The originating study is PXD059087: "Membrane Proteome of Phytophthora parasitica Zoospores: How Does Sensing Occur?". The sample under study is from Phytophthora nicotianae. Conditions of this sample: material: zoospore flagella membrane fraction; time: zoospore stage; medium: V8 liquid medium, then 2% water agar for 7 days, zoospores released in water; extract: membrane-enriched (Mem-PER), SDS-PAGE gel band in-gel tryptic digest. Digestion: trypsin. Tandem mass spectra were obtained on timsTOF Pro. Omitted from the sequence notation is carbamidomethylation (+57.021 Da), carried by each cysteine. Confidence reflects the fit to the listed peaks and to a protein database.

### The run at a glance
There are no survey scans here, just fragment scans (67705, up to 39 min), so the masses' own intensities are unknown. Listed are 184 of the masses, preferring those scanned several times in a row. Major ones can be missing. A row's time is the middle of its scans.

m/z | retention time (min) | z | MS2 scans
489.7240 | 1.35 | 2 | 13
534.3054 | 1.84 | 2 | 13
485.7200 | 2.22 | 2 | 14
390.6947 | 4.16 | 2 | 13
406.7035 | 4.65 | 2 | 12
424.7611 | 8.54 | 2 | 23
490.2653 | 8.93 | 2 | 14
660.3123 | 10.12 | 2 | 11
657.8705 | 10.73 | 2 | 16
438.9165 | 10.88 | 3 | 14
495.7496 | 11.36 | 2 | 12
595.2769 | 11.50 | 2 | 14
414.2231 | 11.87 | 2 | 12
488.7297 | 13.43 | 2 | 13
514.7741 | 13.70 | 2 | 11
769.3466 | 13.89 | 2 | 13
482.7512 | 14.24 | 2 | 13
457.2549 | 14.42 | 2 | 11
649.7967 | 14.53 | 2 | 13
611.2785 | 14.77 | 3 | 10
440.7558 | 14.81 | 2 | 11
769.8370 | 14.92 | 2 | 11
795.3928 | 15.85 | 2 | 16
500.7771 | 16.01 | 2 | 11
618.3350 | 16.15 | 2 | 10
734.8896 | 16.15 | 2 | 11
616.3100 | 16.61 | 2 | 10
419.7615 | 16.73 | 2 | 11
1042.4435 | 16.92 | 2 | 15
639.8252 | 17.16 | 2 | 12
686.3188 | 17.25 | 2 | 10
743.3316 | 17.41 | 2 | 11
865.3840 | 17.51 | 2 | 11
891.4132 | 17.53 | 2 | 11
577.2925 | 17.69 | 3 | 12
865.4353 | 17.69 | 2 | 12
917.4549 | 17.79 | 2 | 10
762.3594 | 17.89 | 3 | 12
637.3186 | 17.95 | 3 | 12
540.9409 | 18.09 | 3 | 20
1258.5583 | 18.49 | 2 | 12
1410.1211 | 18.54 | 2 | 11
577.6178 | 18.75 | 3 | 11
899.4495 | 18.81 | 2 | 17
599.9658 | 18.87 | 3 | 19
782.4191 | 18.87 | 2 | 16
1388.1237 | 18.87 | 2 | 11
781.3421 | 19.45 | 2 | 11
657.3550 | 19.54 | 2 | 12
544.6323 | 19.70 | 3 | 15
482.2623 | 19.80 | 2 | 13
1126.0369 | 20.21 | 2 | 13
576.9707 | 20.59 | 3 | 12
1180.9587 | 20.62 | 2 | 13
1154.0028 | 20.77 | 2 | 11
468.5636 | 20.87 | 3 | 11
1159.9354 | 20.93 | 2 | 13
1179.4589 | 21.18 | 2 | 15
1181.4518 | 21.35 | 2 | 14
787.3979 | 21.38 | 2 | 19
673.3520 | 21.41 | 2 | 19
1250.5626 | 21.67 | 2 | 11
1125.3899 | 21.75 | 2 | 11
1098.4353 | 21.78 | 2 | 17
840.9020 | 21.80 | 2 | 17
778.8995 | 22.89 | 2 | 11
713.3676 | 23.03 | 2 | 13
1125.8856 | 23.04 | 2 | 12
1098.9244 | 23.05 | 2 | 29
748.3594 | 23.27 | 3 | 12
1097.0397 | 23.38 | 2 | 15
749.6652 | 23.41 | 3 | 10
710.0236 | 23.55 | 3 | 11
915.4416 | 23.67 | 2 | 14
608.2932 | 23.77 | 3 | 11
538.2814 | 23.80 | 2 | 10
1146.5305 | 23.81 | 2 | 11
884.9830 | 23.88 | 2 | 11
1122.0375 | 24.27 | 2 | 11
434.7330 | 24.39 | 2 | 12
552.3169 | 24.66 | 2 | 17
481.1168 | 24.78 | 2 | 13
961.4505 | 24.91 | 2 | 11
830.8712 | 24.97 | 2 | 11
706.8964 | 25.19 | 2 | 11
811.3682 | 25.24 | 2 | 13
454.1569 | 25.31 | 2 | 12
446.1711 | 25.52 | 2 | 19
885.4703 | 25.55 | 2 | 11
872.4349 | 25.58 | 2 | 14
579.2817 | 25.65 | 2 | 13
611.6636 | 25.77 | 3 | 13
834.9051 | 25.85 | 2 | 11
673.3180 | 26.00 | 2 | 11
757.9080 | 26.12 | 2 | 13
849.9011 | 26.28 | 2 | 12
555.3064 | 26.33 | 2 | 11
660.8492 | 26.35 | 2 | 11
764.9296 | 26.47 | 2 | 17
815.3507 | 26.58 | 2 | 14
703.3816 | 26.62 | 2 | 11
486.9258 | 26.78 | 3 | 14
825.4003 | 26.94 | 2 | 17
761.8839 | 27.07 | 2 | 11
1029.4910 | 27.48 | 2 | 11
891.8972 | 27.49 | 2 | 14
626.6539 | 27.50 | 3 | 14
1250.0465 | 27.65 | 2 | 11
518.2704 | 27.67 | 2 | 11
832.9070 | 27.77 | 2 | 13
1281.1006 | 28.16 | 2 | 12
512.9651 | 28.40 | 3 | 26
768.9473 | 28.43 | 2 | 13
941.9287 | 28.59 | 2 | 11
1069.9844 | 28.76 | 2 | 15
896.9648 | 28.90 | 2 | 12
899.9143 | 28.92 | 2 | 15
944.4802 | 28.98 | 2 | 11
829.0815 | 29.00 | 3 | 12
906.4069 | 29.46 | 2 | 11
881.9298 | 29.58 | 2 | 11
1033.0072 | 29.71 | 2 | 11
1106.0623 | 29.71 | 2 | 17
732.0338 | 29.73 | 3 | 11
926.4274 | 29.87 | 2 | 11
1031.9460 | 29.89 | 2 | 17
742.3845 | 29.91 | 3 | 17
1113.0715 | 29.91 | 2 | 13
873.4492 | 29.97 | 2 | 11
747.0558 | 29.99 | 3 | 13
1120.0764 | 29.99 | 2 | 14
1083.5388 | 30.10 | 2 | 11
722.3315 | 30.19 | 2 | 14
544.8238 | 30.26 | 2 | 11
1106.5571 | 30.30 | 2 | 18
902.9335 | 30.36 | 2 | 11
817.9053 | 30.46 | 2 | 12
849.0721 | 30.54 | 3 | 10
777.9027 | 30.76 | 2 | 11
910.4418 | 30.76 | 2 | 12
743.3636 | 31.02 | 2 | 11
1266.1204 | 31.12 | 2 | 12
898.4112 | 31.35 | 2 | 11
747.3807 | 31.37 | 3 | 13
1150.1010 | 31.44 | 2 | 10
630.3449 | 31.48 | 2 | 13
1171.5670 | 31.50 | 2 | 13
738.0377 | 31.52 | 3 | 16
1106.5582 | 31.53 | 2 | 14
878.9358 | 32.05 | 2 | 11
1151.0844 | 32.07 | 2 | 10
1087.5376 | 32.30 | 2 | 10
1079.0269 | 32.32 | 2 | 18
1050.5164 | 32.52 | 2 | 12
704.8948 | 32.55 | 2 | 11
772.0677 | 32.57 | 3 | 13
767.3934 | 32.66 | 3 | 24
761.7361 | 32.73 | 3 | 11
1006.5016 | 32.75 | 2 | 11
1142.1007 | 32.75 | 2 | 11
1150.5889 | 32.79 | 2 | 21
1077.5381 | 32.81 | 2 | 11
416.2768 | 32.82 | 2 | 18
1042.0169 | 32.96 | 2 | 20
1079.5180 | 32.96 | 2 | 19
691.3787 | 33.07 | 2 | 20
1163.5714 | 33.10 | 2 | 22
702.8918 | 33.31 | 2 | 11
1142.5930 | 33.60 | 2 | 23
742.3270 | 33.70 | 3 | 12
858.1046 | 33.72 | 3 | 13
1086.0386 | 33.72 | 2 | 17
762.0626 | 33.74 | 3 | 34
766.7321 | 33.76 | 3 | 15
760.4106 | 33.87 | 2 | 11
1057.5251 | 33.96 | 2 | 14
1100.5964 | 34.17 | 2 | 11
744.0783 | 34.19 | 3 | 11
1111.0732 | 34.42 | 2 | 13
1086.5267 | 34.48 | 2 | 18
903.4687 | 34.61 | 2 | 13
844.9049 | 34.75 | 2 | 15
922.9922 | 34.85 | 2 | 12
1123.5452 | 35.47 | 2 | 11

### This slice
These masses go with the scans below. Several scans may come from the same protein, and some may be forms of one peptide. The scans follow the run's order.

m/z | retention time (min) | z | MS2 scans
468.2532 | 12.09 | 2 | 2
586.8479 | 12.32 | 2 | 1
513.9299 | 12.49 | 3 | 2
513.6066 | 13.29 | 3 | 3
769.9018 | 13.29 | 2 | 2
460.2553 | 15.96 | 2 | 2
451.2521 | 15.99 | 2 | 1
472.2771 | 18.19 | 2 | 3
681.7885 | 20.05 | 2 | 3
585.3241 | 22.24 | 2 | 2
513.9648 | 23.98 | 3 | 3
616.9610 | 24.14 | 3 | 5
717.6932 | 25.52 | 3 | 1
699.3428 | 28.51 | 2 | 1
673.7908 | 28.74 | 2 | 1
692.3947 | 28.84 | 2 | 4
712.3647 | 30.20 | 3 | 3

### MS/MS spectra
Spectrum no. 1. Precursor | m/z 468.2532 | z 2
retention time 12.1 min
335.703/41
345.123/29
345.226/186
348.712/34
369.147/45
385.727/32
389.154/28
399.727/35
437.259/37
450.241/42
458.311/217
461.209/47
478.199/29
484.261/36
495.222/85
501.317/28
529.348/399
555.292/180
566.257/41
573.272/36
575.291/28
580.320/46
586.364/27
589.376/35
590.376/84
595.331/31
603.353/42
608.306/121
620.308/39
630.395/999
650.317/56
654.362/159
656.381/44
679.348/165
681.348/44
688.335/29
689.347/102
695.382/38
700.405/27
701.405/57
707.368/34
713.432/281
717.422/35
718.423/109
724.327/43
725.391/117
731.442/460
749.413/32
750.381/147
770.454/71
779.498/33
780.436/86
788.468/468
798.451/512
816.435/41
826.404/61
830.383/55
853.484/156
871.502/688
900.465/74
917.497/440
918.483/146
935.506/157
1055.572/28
Match: M(+15.99)GTTAIGIR (99%)
Peak assignments: 345.226 -> y3; 458.311 -> y4; 529.348 -> y5; 630.395 -> y6; 731.442 -> y7; 788.468 -> y8; 478.199 -> b5; 713.432 -> y7-H2O; 770.454 -> y8-H2O; 385.727 -> y8-H2O²⁺; 389.154 -> b4-H2O; 573.272 -> b6-H2O; 935.506 -> precursor

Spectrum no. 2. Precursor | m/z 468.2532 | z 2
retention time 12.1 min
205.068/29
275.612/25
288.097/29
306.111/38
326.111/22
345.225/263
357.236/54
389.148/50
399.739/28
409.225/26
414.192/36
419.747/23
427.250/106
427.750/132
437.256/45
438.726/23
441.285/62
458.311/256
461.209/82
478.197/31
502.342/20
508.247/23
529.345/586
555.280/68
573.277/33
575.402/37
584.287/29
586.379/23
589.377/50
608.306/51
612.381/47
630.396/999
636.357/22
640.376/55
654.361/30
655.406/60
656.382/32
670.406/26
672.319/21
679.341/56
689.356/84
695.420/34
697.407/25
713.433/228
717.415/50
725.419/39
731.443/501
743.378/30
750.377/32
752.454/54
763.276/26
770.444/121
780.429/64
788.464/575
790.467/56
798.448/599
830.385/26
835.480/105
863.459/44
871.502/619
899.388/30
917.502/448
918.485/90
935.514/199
Same precursor as scan 1 and at about the same time. Shared peaks include scan 1's b5, y3, y4, y5, y6, y7 and y8.
Match: M(+15.99)GTTAIGIR (99%)
Peak assignments: 345.225 -> y3; 458.311 -> y4; 529.345 -> y5; 630.396 -> y6; 731.443 -> y7; 788.464 -> y8; 205.068 -> b2; 306.111 -> b3; 478.197 -> b5; 441.285 -> y4-NH3; 612.381 -> y6-H2O; 713.433 -> y7-H2O; 770.444 -> y8-H2O; 288.097 -> b3-H2O; 389.148 -> b4-H2O; 573.277 -> b6-H2O; 743.378 -> b8-H2O

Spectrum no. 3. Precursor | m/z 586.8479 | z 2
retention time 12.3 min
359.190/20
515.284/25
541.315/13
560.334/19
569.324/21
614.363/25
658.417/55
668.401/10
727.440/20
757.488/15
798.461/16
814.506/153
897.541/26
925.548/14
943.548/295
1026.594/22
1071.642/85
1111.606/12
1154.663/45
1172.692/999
Match: TKEGVVLAVEK (99%)
Peak assignments: 658.417 -> y6; 757.488 -> y7; 814.506 -> y8; 943.548 -> y9; 1071.642 -> y10; 359.190 -> b3; 515.284 -> b5; 614.363 -> b6; 727.440 -> b7; 798.461 -> b8; 897.541 -> b9; 1026.594 -> b10; 925.548 -> y9-H2O; 1172.692 -> precursor

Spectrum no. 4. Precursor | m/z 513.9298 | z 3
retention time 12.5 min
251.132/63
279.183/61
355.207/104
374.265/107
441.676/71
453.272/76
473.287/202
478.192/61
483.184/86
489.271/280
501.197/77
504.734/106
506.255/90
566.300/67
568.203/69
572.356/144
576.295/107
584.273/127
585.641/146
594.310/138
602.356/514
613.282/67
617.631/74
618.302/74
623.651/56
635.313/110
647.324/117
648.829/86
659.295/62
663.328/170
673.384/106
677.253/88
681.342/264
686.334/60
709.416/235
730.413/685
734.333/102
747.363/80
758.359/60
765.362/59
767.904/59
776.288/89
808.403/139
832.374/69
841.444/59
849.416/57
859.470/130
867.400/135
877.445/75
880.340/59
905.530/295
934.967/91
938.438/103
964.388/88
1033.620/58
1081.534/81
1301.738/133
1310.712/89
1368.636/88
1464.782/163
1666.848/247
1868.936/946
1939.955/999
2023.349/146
Match: AHAIGSGSEGALNN(+0.98)LK (45%) / AHAIGSGSEGALN(+0.98)NLK (40%)
Peak assignments (first sequence): 489.271 -> y4; 602.356 -> y5; 673.384 -> y6; 730.413 -> y7; 859.470 -> y8; 594.310 -> b7; 681.342 -> b8; 867.400 -> b10; 938.438 -> b11; 841.444 -> y8-H2O; 576.295 -> b7-H2O; 663.328 -> b8-H2O

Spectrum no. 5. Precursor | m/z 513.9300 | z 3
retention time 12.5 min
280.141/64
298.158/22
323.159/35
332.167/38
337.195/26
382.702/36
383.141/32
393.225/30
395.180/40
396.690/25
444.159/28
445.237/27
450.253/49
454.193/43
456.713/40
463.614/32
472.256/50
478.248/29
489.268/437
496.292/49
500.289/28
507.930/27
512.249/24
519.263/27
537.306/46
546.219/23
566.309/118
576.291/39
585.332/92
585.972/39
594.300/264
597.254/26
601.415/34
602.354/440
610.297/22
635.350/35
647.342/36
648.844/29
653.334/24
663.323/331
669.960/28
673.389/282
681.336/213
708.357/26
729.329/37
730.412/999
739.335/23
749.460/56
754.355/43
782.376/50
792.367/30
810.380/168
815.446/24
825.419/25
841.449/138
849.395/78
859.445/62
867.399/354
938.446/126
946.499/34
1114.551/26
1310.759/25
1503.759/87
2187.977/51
Match: AHAIGSGSEGALNN(+0.98)LK (70%) / AHAIGSGSEGALN(+0.98)NLK (25%)
Peak assignments (first sequence): 489.268 -> y4; 602.354 -> y5; 673.389 -> y6; 337.195 -> y6²⁺; 730.412 -> y7; 859.445 -> y8; 946.499 -> y9; 280.141 -> b3; 393.225 -> b4; 450.253 -> b5; 594.300 -> b7; 681.336 -> b8; 810.380 -> b9; 867.399 -> b10; 938.446 -> b11; 585.332 -> y5-NH3; 841.449 -> y8-H2O; 519.263 -> b6-H2O; 576.291 -> b7-H2O; 663.323 -> b8-H2O; 332.167 -> b8-H2O²⁺; 792.367 -> b9-H2O; 396.690 -> b9-H2O²⁺; 849.395 -> b10-H2O; 566.309 -> a7; 653.334 -> a8; 507.930 -> precursor-H2O³⁺

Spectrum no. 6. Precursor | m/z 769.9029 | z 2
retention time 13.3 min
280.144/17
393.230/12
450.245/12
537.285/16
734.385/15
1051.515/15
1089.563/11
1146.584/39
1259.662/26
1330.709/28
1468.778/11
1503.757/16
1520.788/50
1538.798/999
Match: AHAIGSGSEGALNNLK (90%)
Peak assignments: 1089.563 -> y11; 1146.584 -> y12; 1259.662 -> y13; 1330.709 -> y14; 734.385 -> y15²⁺; 280.144 -> b3; 393.230 -> b4; 450.245 -> b5; 537.285 -> b6; 1051.515 -> b12; 1538.798 -> precursor

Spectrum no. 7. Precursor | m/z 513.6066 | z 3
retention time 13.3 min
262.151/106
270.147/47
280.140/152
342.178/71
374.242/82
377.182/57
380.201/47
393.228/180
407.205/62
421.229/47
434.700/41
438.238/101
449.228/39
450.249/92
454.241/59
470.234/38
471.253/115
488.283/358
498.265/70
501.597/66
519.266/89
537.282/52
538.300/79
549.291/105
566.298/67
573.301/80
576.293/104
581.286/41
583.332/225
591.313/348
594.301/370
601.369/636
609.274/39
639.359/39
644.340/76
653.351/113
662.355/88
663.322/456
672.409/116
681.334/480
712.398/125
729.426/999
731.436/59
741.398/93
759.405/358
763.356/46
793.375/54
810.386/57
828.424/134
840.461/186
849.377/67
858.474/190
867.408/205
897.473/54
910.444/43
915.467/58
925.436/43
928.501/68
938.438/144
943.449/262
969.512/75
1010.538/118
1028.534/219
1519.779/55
Same neutral mass as scan 6, in a different charge state and at about the same time. Recurring here: scan 6's b3, b4, b5 and b6.
Match: AHAIGSGSEGALNNLK (99%)
Peak assignments: 374.242 -> y3; 488.283 -> y4; 601.369 -> y5; 672.409 -> y6; 729.426 -> y7; 858.474 -> y8; 280.140 -> b3; 393.228 -> b4; 450.249 -> b5; 537.282 -> b6; 594.301 -> b7; 681.334 -> b8; 810.386 -> b9; 867.408 -> b10; 938.438 -> b11; 471.253 -> y4-NH3; 712.398 -> y7-NH3; 840.461 -> y8-H2O; 421.229 -> y8-NH3²⁺; 519.266 -> b6-H2O; 576.293 -> b7-H2O; 663.322 -> b8-H2O; 910.444 -> a11; 342.178 -> internal LNN

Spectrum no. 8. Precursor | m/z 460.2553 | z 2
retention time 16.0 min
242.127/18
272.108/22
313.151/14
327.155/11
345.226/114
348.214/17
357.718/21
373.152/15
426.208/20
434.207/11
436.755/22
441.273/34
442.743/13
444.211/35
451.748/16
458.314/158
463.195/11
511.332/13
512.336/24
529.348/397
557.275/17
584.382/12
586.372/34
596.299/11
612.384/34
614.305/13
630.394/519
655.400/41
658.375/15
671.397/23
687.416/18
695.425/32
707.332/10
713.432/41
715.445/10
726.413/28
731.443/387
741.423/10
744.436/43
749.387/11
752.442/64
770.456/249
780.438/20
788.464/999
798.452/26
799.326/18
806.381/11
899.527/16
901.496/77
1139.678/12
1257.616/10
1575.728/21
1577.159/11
Against scan 1, this peptide measures about 16.00 Da lighter. The peaks in common include that scan's y3, y4, y5, y6, y7 and y8.
Match: MGTTAIGIR (99%)
Peak assignments: 345.226 -> y3; 458.314 -> y4; 529.348 -> y5; 630.394 -> y6; 731.443 -> y7; 788.464 -> y8; 612.384 -> y6-H2O; 713.432 -> y7-H2O; 770.456 -> y8-H2O; 272.108 -> b3-H2O; 373.152 -> b4-H2O; 557.275 -> b6-H2O; 614.305 -> b7-H2O; 451.748 -> precursor-NH3²⁺

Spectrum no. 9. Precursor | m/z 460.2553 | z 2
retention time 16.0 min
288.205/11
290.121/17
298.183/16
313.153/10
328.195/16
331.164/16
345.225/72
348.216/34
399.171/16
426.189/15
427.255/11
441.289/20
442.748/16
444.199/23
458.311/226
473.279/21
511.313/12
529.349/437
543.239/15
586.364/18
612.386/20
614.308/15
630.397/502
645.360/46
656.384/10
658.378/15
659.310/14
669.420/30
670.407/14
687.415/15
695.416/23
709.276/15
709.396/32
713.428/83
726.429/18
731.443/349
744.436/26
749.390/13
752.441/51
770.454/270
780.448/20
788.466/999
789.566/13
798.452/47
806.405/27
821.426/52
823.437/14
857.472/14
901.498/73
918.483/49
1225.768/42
Same precursor as scan 8 and at about the same time. Shared peaks include that scan's y3, y4, y5, y6, y7 and y8.
Match: MGTTAIGIR (99%)
Peak assignments: 288.205 -> y2; 345.225 -> y3; 458.311 -> y4; 529.349 -> y5; 630.397 -> y6; 731.443 -> y7; 788.466 -> y8; 290.121 -> b3; 441.289 -> y4-NH3; 612.386 -> y6-H2O; 713.428 -> y7-H2O; 770.454 -> y8-H2O; 331.164 -> internal GTTA

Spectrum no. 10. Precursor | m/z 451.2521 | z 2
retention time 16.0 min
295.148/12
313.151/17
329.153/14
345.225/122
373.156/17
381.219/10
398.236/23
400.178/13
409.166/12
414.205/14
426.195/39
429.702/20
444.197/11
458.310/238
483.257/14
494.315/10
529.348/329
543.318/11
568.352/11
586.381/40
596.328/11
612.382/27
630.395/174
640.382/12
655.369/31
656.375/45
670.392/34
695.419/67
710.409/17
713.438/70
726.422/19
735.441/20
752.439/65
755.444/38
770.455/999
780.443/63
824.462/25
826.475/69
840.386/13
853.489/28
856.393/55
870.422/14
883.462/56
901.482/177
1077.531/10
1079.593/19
Relative to scan 8, the neutral mass is about 18.01 Da lighter. Shared peaks include that scan's y3, y4, y5 and y6. Shifted by that mass: scan 8's y7 to 713.438, y8 to 770.455.
Match: MGT(-18.01)TAIGIR (85%)
Peak assignments: 345.225 -> y3; 458.310 -> y4; 529.348 -> y5; 630.395 -> y6; 713.438 -> y7; 770.455 -> y8; 373.156 -> b4; 444.197 -> b5; 612.382 -> y6-H2O; 695.419 -> y7-H2O; 752.439 -> y8-H2O; 313.151 -> internal GT(-18.01)TA

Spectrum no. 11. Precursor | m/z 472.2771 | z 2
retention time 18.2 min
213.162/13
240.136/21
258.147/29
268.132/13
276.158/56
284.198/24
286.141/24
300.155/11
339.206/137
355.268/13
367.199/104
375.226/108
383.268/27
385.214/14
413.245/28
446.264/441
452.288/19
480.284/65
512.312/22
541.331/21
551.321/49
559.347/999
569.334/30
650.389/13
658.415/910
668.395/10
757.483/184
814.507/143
Against scan 3, this peptide measures about 229.14 Da lighter. The peaks in common include that scan's y6, y7 and y8. Moved by the same mass: scan 3's b5 to 286.141 (b3 here), b6 to 385.214 (b4 here), b9 to 668.395 (b7 here).
Match: EGVVLAVEK (99%)
Peak assignments: 276.158 -> y2; 375.226 -> y3; 446.264 -> y4; 559.347 -> y5; 658.415 -> y6; 757.483 -> y7; 814.507 -> y8; 286.141 -> b3; 385.214 -> b4; 569.334 -> b6; 668.395 -> b7; 541.331 -> y5-H2O; 268.132 -> b3-H2O; 367.199 -> b4-H2O; 480.284 -> b5-H2O; 551.321 -> b6-H2O; 650.389 -> b7-H2O; 258.147 -> a3; 213.162 -> internal VL; 284.198 -> internal VLA; 300.155 -> internal AVE; 383.268 -> internal VVLA

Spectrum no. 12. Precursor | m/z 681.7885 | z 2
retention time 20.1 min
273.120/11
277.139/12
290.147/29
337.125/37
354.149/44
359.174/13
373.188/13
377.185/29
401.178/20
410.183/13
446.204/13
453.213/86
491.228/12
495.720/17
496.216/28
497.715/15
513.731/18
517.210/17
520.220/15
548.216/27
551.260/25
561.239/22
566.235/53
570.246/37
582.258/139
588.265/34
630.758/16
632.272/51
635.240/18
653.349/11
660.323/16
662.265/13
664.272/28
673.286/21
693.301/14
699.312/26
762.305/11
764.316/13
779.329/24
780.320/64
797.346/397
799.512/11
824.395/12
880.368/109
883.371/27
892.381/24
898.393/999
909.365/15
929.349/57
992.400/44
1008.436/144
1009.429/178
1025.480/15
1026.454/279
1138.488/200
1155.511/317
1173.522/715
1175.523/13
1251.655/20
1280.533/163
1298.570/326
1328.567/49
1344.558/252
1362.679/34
Match: (+42.01)-M(+15.99)FQTNTEYDR (99%)
Peak assignments: 290.147 -> y2; 453.213 -> y3; 582.258 -> y4; 797.346 -> y6; 898.393 -> y7; 1026.454 -> y8; 513.731 -> y8²⁺; 1173.522 -> y9; 337.125 -> b2; 566.235 -> b4; 273.120 -> y2-NH3; 779.329 -> y6-H2O; 780.320 -> y6-NH3; 1008.436 -> y8-H2O; 1009.429 -> y8-NH3; 1155.511 -> y9-H2O; 548.216 -> b4-H2O; 662.265 -> b5-H2O; 359.174 -> internal FQT-H2O; 377.185 -> internal FQT; 491.228 -> internal FQTN

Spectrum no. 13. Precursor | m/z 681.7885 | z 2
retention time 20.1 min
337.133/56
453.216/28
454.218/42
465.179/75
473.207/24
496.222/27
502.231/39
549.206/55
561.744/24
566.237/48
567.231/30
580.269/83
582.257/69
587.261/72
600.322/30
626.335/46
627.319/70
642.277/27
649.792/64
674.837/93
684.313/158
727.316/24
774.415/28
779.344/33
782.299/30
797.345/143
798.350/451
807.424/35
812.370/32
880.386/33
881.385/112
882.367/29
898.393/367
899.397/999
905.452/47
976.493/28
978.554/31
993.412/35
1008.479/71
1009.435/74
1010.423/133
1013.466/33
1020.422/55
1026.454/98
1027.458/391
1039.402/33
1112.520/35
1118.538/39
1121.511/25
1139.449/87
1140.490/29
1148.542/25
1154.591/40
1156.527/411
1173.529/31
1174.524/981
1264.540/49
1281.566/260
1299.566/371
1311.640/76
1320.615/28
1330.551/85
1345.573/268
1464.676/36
The same precursor as scan 12 and at about the same time. The peaks in common include that scan's b4, y3, y4, y6, y7, y8 and y9.
Match: (+42.01)-M(+15.99)FQTNTEYDR (99%)
Peak assignments: 453.216 -> y3; 582.257 -> y4; 797.345 -> y6; 898.393 -> y7; 1026.454 -> y8; 1173.529 -> y9; 587.261 -> y9²⁺; 465.179 -> b3; 566.237 -> b4; 779.344 -> y6-H2O; 880.386 -> y7-H2O; 881.385 -> y7-NH3; 1009.435 -> y8-NH3; 502.231 -> b4-CH4SO; 549.206 -> b4-NH3; 649.792 -> precursor-CH4SO²⁺

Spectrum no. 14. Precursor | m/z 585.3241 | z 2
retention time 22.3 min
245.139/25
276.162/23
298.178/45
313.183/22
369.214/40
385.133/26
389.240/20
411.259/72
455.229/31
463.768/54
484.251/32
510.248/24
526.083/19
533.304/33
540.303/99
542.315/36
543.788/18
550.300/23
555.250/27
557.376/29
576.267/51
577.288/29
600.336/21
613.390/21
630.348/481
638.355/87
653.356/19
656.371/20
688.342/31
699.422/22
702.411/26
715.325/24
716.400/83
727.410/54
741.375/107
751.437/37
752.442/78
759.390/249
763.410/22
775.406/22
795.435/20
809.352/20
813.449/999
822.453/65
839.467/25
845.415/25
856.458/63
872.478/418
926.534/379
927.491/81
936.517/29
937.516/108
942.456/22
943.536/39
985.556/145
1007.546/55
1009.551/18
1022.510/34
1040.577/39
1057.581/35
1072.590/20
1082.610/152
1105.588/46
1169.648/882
Match: SPLLEPGSIEK (99%)
Peak assignments: 389.240 -> y3; 630.348 -> y6; 759.390 -> y7; 872.478 -> y8; 985.556 -> y9; 1082.610 -> y10; 298.178 -> b3; 411.259 -> b4; 540.303 -> b5; 741.375 -> y7-H2O; 1169.648 -> precursor

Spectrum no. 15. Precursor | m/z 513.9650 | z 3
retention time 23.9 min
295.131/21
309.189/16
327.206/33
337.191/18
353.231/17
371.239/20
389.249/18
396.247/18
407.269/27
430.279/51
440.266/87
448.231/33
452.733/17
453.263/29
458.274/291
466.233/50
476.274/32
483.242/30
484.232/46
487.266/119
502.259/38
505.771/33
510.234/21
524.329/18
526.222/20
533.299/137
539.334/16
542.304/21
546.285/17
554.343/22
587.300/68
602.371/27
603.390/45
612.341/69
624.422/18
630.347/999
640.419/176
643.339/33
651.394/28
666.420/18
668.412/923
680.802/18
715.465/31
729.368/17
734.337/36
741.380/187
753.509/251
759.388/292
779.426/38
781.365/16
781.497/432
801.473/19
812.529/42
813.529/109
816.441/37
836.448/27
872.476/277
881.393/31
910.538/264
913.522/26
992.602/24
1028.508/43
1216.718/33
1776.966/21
Relative to scan 14, this peptide measures about 370.24 Da heavier. Recurring here: that scan's y6, y7 and y8. Shifted by that mass: that scan's b3 to 668.412 (b6 here), b4 to 781.497 (b7 here), b5 to 910.538 (b8 here).
Match: RLTSPLLEPGSIEK (99%)
Peak assignments: 476.274 -> y4; 533.299 -> y5; 630.347 -> y6; 759.388 -> y7; 872.476 -> y8; 371.239 -> b3; 458.274 -> b4; 668.412 -> b6; 781.497 -> b7; 910.538 -> b8; 612.341 -> y6-H2O; 741.380 -> y7-H2O; 353.231 -> b3-H2O; 440.266 -> b4-H2O; 430.279 -> a4; 640.419 -> a6

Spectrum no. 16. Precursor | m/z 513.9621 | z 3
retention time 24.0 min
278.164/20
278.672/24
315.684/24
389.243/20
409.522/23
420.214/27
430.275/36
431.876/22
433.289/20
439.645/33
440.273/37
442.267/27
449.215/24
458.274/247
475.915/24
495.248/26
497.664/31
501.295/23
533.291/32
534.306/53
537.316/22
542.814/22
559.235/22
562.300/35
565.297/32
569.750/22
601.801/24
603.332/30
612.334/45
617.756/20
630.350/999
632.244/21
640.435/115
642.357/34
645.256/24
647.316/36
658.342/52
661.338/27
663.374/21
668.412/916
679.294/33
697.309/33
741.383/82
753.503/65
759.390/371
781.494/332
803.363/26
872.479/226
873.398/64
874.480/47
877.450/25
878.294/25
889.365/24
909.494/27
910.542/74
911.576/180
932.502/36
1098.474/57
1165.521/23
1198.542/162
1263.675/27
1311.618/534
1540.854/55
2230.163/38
The same precursor as scan 15 and at about the same time. Recurring here: scan 15's b4, b6, b7, b8, y5, y6, y7 and y8.
Match: RLTSPLLEPGSIEK (99%)
Peak assignments: 389.243 -> y3; 533.291 -> y5; 630.350 -> y6; 759.390 -> y7; 872.479 -> y8; 458.274 -> b4; 278.164 -> b5²⁺; 668.412 -> b6; 781.494 -> b7; 910.542 -> b8; 612.334 -> y6-H2O; 741.383 -> y7-H2O; 537.316 -> b5-H2O; 753.503 -> a7

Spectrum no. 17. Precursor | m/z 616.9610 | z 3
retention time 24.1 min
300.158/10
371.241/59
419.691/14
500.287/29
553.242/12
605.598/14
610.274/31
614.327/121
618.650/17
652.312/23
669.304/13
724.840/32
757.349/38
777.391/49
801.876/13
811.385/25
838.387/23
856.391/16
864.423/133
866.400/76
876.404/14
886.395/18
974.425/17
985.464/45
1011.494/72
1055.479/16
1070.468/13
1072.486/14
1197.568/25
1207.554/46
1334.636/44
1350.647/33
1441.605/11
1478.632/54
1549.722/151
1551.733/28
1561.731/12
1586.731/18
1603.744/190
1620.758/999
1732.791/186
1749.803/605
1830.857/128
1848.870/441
Match: VEATNHWFSYNEPVR (99%)
Peak assignments: 371.241 -> y3; 500.287 -> y4; 614.327 -> y5; 777.391 -> y6; 864.423 -> y7; 1011.494 -> y8; 1197.568 -> y9; 1334.636 -> y10; 724.840 -> y11²⁺; 1549.722 -> y12; 1620.758 -> y13; 1749.803 -> y14; 300.158 -> b3; 652.312 -> b6; 838.387 -> b7; 985.464 -> b8; 1072.486 -> b9; 1478.632 -> b12; 1603.744 -> y13-NH3; 801.876 -> y13-H2O²⁺; 866.400 -> y14-H2O²⁺; 1848.870 -> precursor

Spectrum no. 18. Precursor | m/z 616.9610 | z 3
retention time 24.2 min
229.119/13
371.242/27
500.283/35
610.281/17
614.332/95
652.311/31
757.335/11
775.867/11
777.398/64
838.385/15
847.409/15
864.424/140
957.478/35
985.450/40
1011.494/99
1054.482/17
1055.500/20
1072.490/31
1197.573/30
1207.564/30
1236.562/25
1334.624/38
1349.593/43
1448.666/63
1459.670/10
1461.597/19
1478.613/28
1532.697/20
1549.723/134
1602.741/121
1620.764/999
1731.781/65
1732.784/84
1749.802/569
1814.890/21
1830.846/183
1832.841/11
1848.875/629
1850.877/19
The same precursor as scan 17 and at about the same time. Shared peaks include that scan's y6, y7, y8, y9, y10, y12, y13 and y14.
Match: VEATNHWFSYNEPVR (99%)
Peak assignments: 371.242 -> y3; 500.283 -> y4; 614.332 -> y5; 777.398 -> y6; 864.424 -> y7; 1011.494 -> y8; 1197.573 -> y9; 1334.624 -> y10; 1448.666 -> y11; 1549.723 -> y12; 1620.764 -> y13; 1749.802 -> y14; 229.119 -> b2; 652.311 -> b6; 838.385 -> b7; 985.450 -> b8; 1072.490 -> b9; 1349.593 -> b11; 847.409 -> y7-NH3; 1532.697 -> y12-NH3; 1602.741 -> y13-H2O; 1731.781 -> y14-H2O; 1732.784 -> y14-NH3; 1054.482 -> b9-H2O; 1461.597 -> b12-NH3; 1848.875 -> precursor

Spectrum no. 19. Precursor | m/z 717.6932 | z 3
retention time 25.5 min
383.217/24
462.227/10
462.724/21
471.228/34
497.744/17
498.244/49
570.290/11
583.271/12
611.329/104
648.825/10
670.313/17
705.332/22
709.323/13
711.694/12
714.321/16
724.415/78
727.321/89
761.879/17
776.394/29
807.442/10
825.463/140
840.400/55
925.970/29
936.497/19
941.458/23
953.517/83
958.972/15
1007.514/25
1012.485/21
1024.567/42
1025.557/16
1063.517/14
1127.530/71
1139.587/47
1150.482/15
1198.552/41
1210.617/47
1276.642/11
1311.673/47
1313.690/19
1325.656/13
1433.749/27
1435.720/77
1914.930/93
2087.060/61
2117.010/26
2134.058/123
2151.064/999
Match: HVGAAM(+15.99)SGITADAQTLIDHAR (99%)
Peak assignments: 383.217 -> y3; 498.244 -> y4; 611.329 -> y5; 724.415 -> y6; 825.463 -> y7; 953.517 -> y8; 1024.567 -> y9; 1139.587 -> y10; 570.290 -> y10²⁺; 1210.617 -> y11; 1311.673 -> y12; 1914.930 -> y19; 1007.514 -> y20²⁺; 583.271 -> b6; 727.321 -> b8; 840.400 -> b9; 941.458 -> b10; 471.228 -> b10²⁺; 1012.485 -> b11; 1127.530 -> b12; 1198.552 -> b13; 714.321 -> b15²⁺; 807.442 -> y7-H2O; 936.497 -> y8-NH3; 776.394 -> y15-NH3²⁺; 462.227 -> b10-H2O²⁺; 497.744 -> b11-H2O²⁺; 1063.517 -> b12-CH4SO; 705.332 -> b15-H2O²⁺; 761.879 -> b16-H2O²⁺; 711.694 -> precursor-H2O³⁺; 2151.064 -> precursor

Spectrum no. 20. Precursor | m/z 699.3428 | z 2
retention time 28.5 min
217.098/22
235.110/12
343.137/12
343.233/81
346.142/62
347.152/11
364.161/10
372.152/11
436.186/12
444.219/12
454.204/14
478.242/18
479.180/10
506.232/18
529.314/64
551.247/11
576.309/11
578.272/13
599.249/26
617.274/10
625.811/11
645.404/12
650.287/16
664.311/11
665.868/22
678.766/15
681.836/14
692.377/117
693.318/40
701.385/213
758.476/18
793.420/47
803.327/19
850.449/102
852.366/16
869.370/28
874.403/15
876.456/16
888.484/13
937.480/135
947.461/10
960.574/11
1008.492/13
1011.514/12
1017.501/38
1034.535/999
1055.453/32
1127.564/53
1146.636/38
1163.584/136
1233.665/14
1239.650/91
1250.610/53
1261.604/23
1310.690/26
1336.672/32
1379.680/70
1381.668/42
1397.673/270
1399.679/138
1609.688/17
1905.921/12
Match: FSEPSGTYWPVK (99%)
Peak assignments: 343.233 -> y3; 529.314 -> y4; 692.377 -> y5; 793.420 -> y6; 850.449 -> y7; 937.480 -> y8; 1034.535 -> y9; 1163.584 -> y10; 1250.610 -> y11; 625.811 -> y11²⁺; 235.110 -> b2; 869.370 -> b8; 1055.453 -> b9; 1017.501 -> y9-NH3; 217.098 -> b2-H2O; 346.142 -> b3-H2O; 1397.673 -> precursor

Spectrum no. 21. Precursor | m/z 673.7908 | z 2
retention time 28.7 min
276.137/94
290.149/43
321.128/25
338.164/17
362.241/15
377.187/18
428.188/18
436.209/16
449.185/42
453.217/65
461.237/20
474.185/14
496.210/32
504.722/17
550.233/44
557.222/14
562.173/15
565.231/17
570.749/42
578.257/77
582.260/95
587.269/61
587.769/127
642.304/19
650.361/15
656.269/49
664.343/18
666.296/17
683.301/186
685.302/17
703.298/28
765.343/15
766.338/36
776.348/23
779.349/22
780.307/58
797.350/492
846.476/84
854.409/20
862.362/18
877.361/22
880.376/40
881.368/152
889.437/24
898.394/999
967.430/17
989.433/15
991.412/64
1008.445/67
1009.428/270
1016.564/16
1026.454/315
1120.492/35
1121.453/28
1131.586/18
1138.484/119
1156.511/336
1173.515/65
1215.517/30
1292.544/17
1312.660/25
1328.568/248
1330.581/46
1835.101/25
Against scan 12, this peptide measures about 16.00 Da lighter. Shared peaks include scan 12's y2, y3, y4, y6, y7, y8 and y9. Shifted by that mass: that scan's b2 to 321.128, b4 to 550.233.
Match: (+42.01)-MFQTNTEYDR (99%)
Peak assignments: 290.149 -> y2; 453.217 -> y3; 582.260 -> y4; 683.301 -> y5; 797.350 -> y6; 898.394 -> y7; 1026.454 -> y8; 1173.515 -> y9; 587.269 -> y9²⁺; 321.128 -> b2; 449.185 -> b3; 550.233 -> b4; 565.231 -> y4-NH3; 780.307 -> y6-NH3; 880.376 -> y7-H2O; 881.368 -> y7-NH3; 1008.445 -> y8-H2O; 1009.428 -> y8-NH3; 504.722 -> y8-H2O²⁺; 1156.511 -> y9-NH3; 578.257 -> y9-H2O²⁺; 276.137 -> internal FQ

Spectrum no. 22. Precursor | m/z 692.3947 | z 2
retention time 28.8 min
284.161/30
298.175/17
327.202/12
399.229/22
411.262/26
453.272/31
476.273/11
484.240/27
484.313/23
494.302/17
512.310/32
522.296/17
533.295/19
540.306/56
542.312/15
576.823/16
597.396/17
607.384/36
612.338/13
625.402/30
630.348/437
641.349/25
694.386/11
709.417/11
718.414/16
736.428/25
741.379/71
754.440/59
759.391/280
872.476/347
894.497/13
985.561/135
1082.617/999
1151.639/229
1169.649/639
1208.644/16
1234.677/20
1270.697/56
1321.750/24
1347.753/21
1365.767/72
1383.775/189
Relative to scan 16, this peptide measures about 156.09 Da lighter. The peaks in common include scan 16's y5, y6, y7 and y8. Moved by the same mass: that scan's b6 to 512.310 (b5 here), b8 to 754.440 (b7 here).
Match: LTSPLLEPGSIEK (99%)
Peak assignments: 476.273 -> y4; 533.295 -> y5; 630.348 -> y6; 759.391 -> y7; 872.476 -> y8; 985.561 -> y9; 1082.617 -> y10; 1169.649 -> y11; 1270.697 -> y12; 399.229 -> b4; 512.310 -> b5; 754.440 -> b7; 612.338 -> y6-H2O; 741.379 -> y7-H2O; 1151.639 -> y11-H2O; 284.161 -> b3-H2O; 494.302 -> b5-H2O; 607.384 -> b6-H2O; 736.428 -> b7-H2O; 484.313 -> a5; 1383.775 -> precursor; 298.175 -> internal SPL; 411.262 -> internal SPLL; 453.272 -> internal PLLE; 484.240 -> internal PGSIE

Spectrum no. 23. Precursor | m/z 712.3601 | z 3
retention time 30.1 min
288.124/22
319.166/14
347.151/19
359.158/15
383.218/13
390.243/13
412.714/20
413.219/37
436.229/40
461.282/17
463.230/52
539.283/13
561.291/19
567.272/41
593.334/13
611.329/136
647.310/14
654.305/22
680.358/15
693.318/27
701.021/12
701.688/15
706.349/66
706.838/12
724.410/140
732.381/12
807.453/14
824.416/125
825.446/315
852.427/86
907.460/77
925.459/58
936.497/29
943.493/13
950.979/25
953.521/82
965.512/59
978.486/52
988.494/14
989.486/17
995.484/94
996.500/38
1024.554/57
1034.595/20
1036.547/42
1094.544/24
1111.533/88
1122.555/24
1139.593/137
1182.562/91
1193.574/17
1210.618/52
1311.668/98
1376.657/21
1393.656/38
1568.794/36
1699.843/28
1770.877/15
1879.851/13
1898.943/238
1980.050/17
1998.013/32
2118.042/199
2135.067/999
Against scan 19, this peptide measures about 16.00 Da lighter. Recurring here: that scan's y5, y6, y7, y8, y9, y10, y11 and y12. Moved by the same mass, divided by the ion's charge: that scan's b6 to 567.272, b9 to 824.416, b10 to 925.459, b10²⁺ to 463.230, b11 to 996.500.
Match: HVGAAMSGITADAQTLIDHAR (99%)
Peak assignments: 383.218 -> y3; 611.329 -> y5; 724.410 -> y6; 825.446 -> y7; 953.521 -> y8; 1024.554 -> y9; 1139.593 -> y10; 1210.618 -> y11; 1311.668 -> y12; 1568.794 -> y15; 1699.843 -> y16; 1770.877 -> y17; 1898.943 -> y19; 1998.013 -> y20; 436.229 -> b5; 567.272 -> b6; 654.305 -> b7; 824.416 -> b9; 412.714 -> b9²⁺; 925.459 -> b10; 463.230 -> b10²⁺; 996.500 -> b11; 1111.533 -> b12; 1182.562 -> b13; 706.349 -> b15²⁺; 807.453 -> y7-H2O; 936.497 -> y8-NH3; 1122.555 -> y10-NH3; 561.291 -> y10-H2O²⁺; 1193.574 -> y11-NH3; 732.381 -> y14-H2O²⁺; 693.318 -> b8-H2O; 907.460 -> b10-H2O; 978.486 -> b11-H2O; 647.310 -> b14-NH3²⁺; 1393.656 -> b15-H2O; 2135.067 -> precursor; 359.158 -> internal TADA

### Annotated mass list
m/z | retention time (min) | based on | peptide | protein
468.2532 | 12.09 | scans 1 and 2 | M(+15.99)GTTAIGIR | Proteasome subunit alpha type (W2G0V2)
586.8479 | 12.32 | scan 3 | TKEGVVLAVEK | Proteasome subunit alpha type (W2G0V2)
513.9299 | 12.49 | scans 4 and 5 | AHAIGSGSEGALNN(+0.98)LK (site uncertain) | Proteasome subunit alpha type (W2G0V2)
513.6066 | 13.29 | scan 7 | AHAIGSGSEGALNNLK | Proteasome subunit alpha type (W2G0V2)
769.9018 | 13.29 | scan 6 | AHAIGSGSEGALNNLK | Proteasome subunit alpha type (W2G0V2)
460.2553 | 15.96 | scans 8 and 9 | MGTTAIGIR | Proteasome subunit alpha type (W2G0V2)
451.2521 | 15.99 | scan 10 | MGT(-18.01)TAIGIR | Proteasome subunit alpha type (W2G0V2)
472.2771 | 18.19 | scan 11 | EGVVLAVEK | Proteasome subunit alpha type (W2G0V2)
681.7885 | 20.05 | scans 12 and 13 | (+42.01)-M(+15.99)FQTNTEYDR | Proteasome subunit alpha type (W2G0V2)
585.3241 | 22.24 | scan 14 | SPLLEPGSIEK | Proteasome subunit alpha type (W2G0V2)
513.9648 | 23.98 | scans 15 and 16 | RLTSPLLEPGSIEK | Proteasome subunit alpha type (W2G0V2)
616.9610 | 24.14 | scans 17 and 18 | VEATNHWFSYNEPVR | Proteasome subunit alpha type (W2G0V2)
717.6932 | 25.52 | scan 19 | HVGAAM(+15.99)SGITADAQTLIDHAR | Proteasome subunit alpha type (W2G0V2)
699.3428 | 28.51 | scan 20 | FSEPSGTYWPVK | Proteasome subunit alpha type (W2G0V2)
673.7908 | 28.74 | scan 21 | (+42.01)-MFQTNTEYDR | Proteasome subunit alpha type (W2G0V2)
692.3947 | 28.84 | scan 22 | LTSPLLEPGSIEK | Proteasome subunit alpha type (W2G0V2)
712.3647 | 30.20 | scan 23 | HVGAAMSGITADAQTLIDHAR | Proteasome subunit alpha type (W2G0V2)

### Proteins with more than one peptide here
- Scans 1, 2, 3, 4, 5, 6, 7, 8, 9, 10, 11, 12, 13, 14, 15, 16, 17, 18, 19, 20, 21, 22 and 23: 11 peptides of Proteasome subunit alpha type (AM587_10011840, W2G0V2). These scans cover residues 1-10, 33-66, 73-108 and 158-185 of its 244 residues.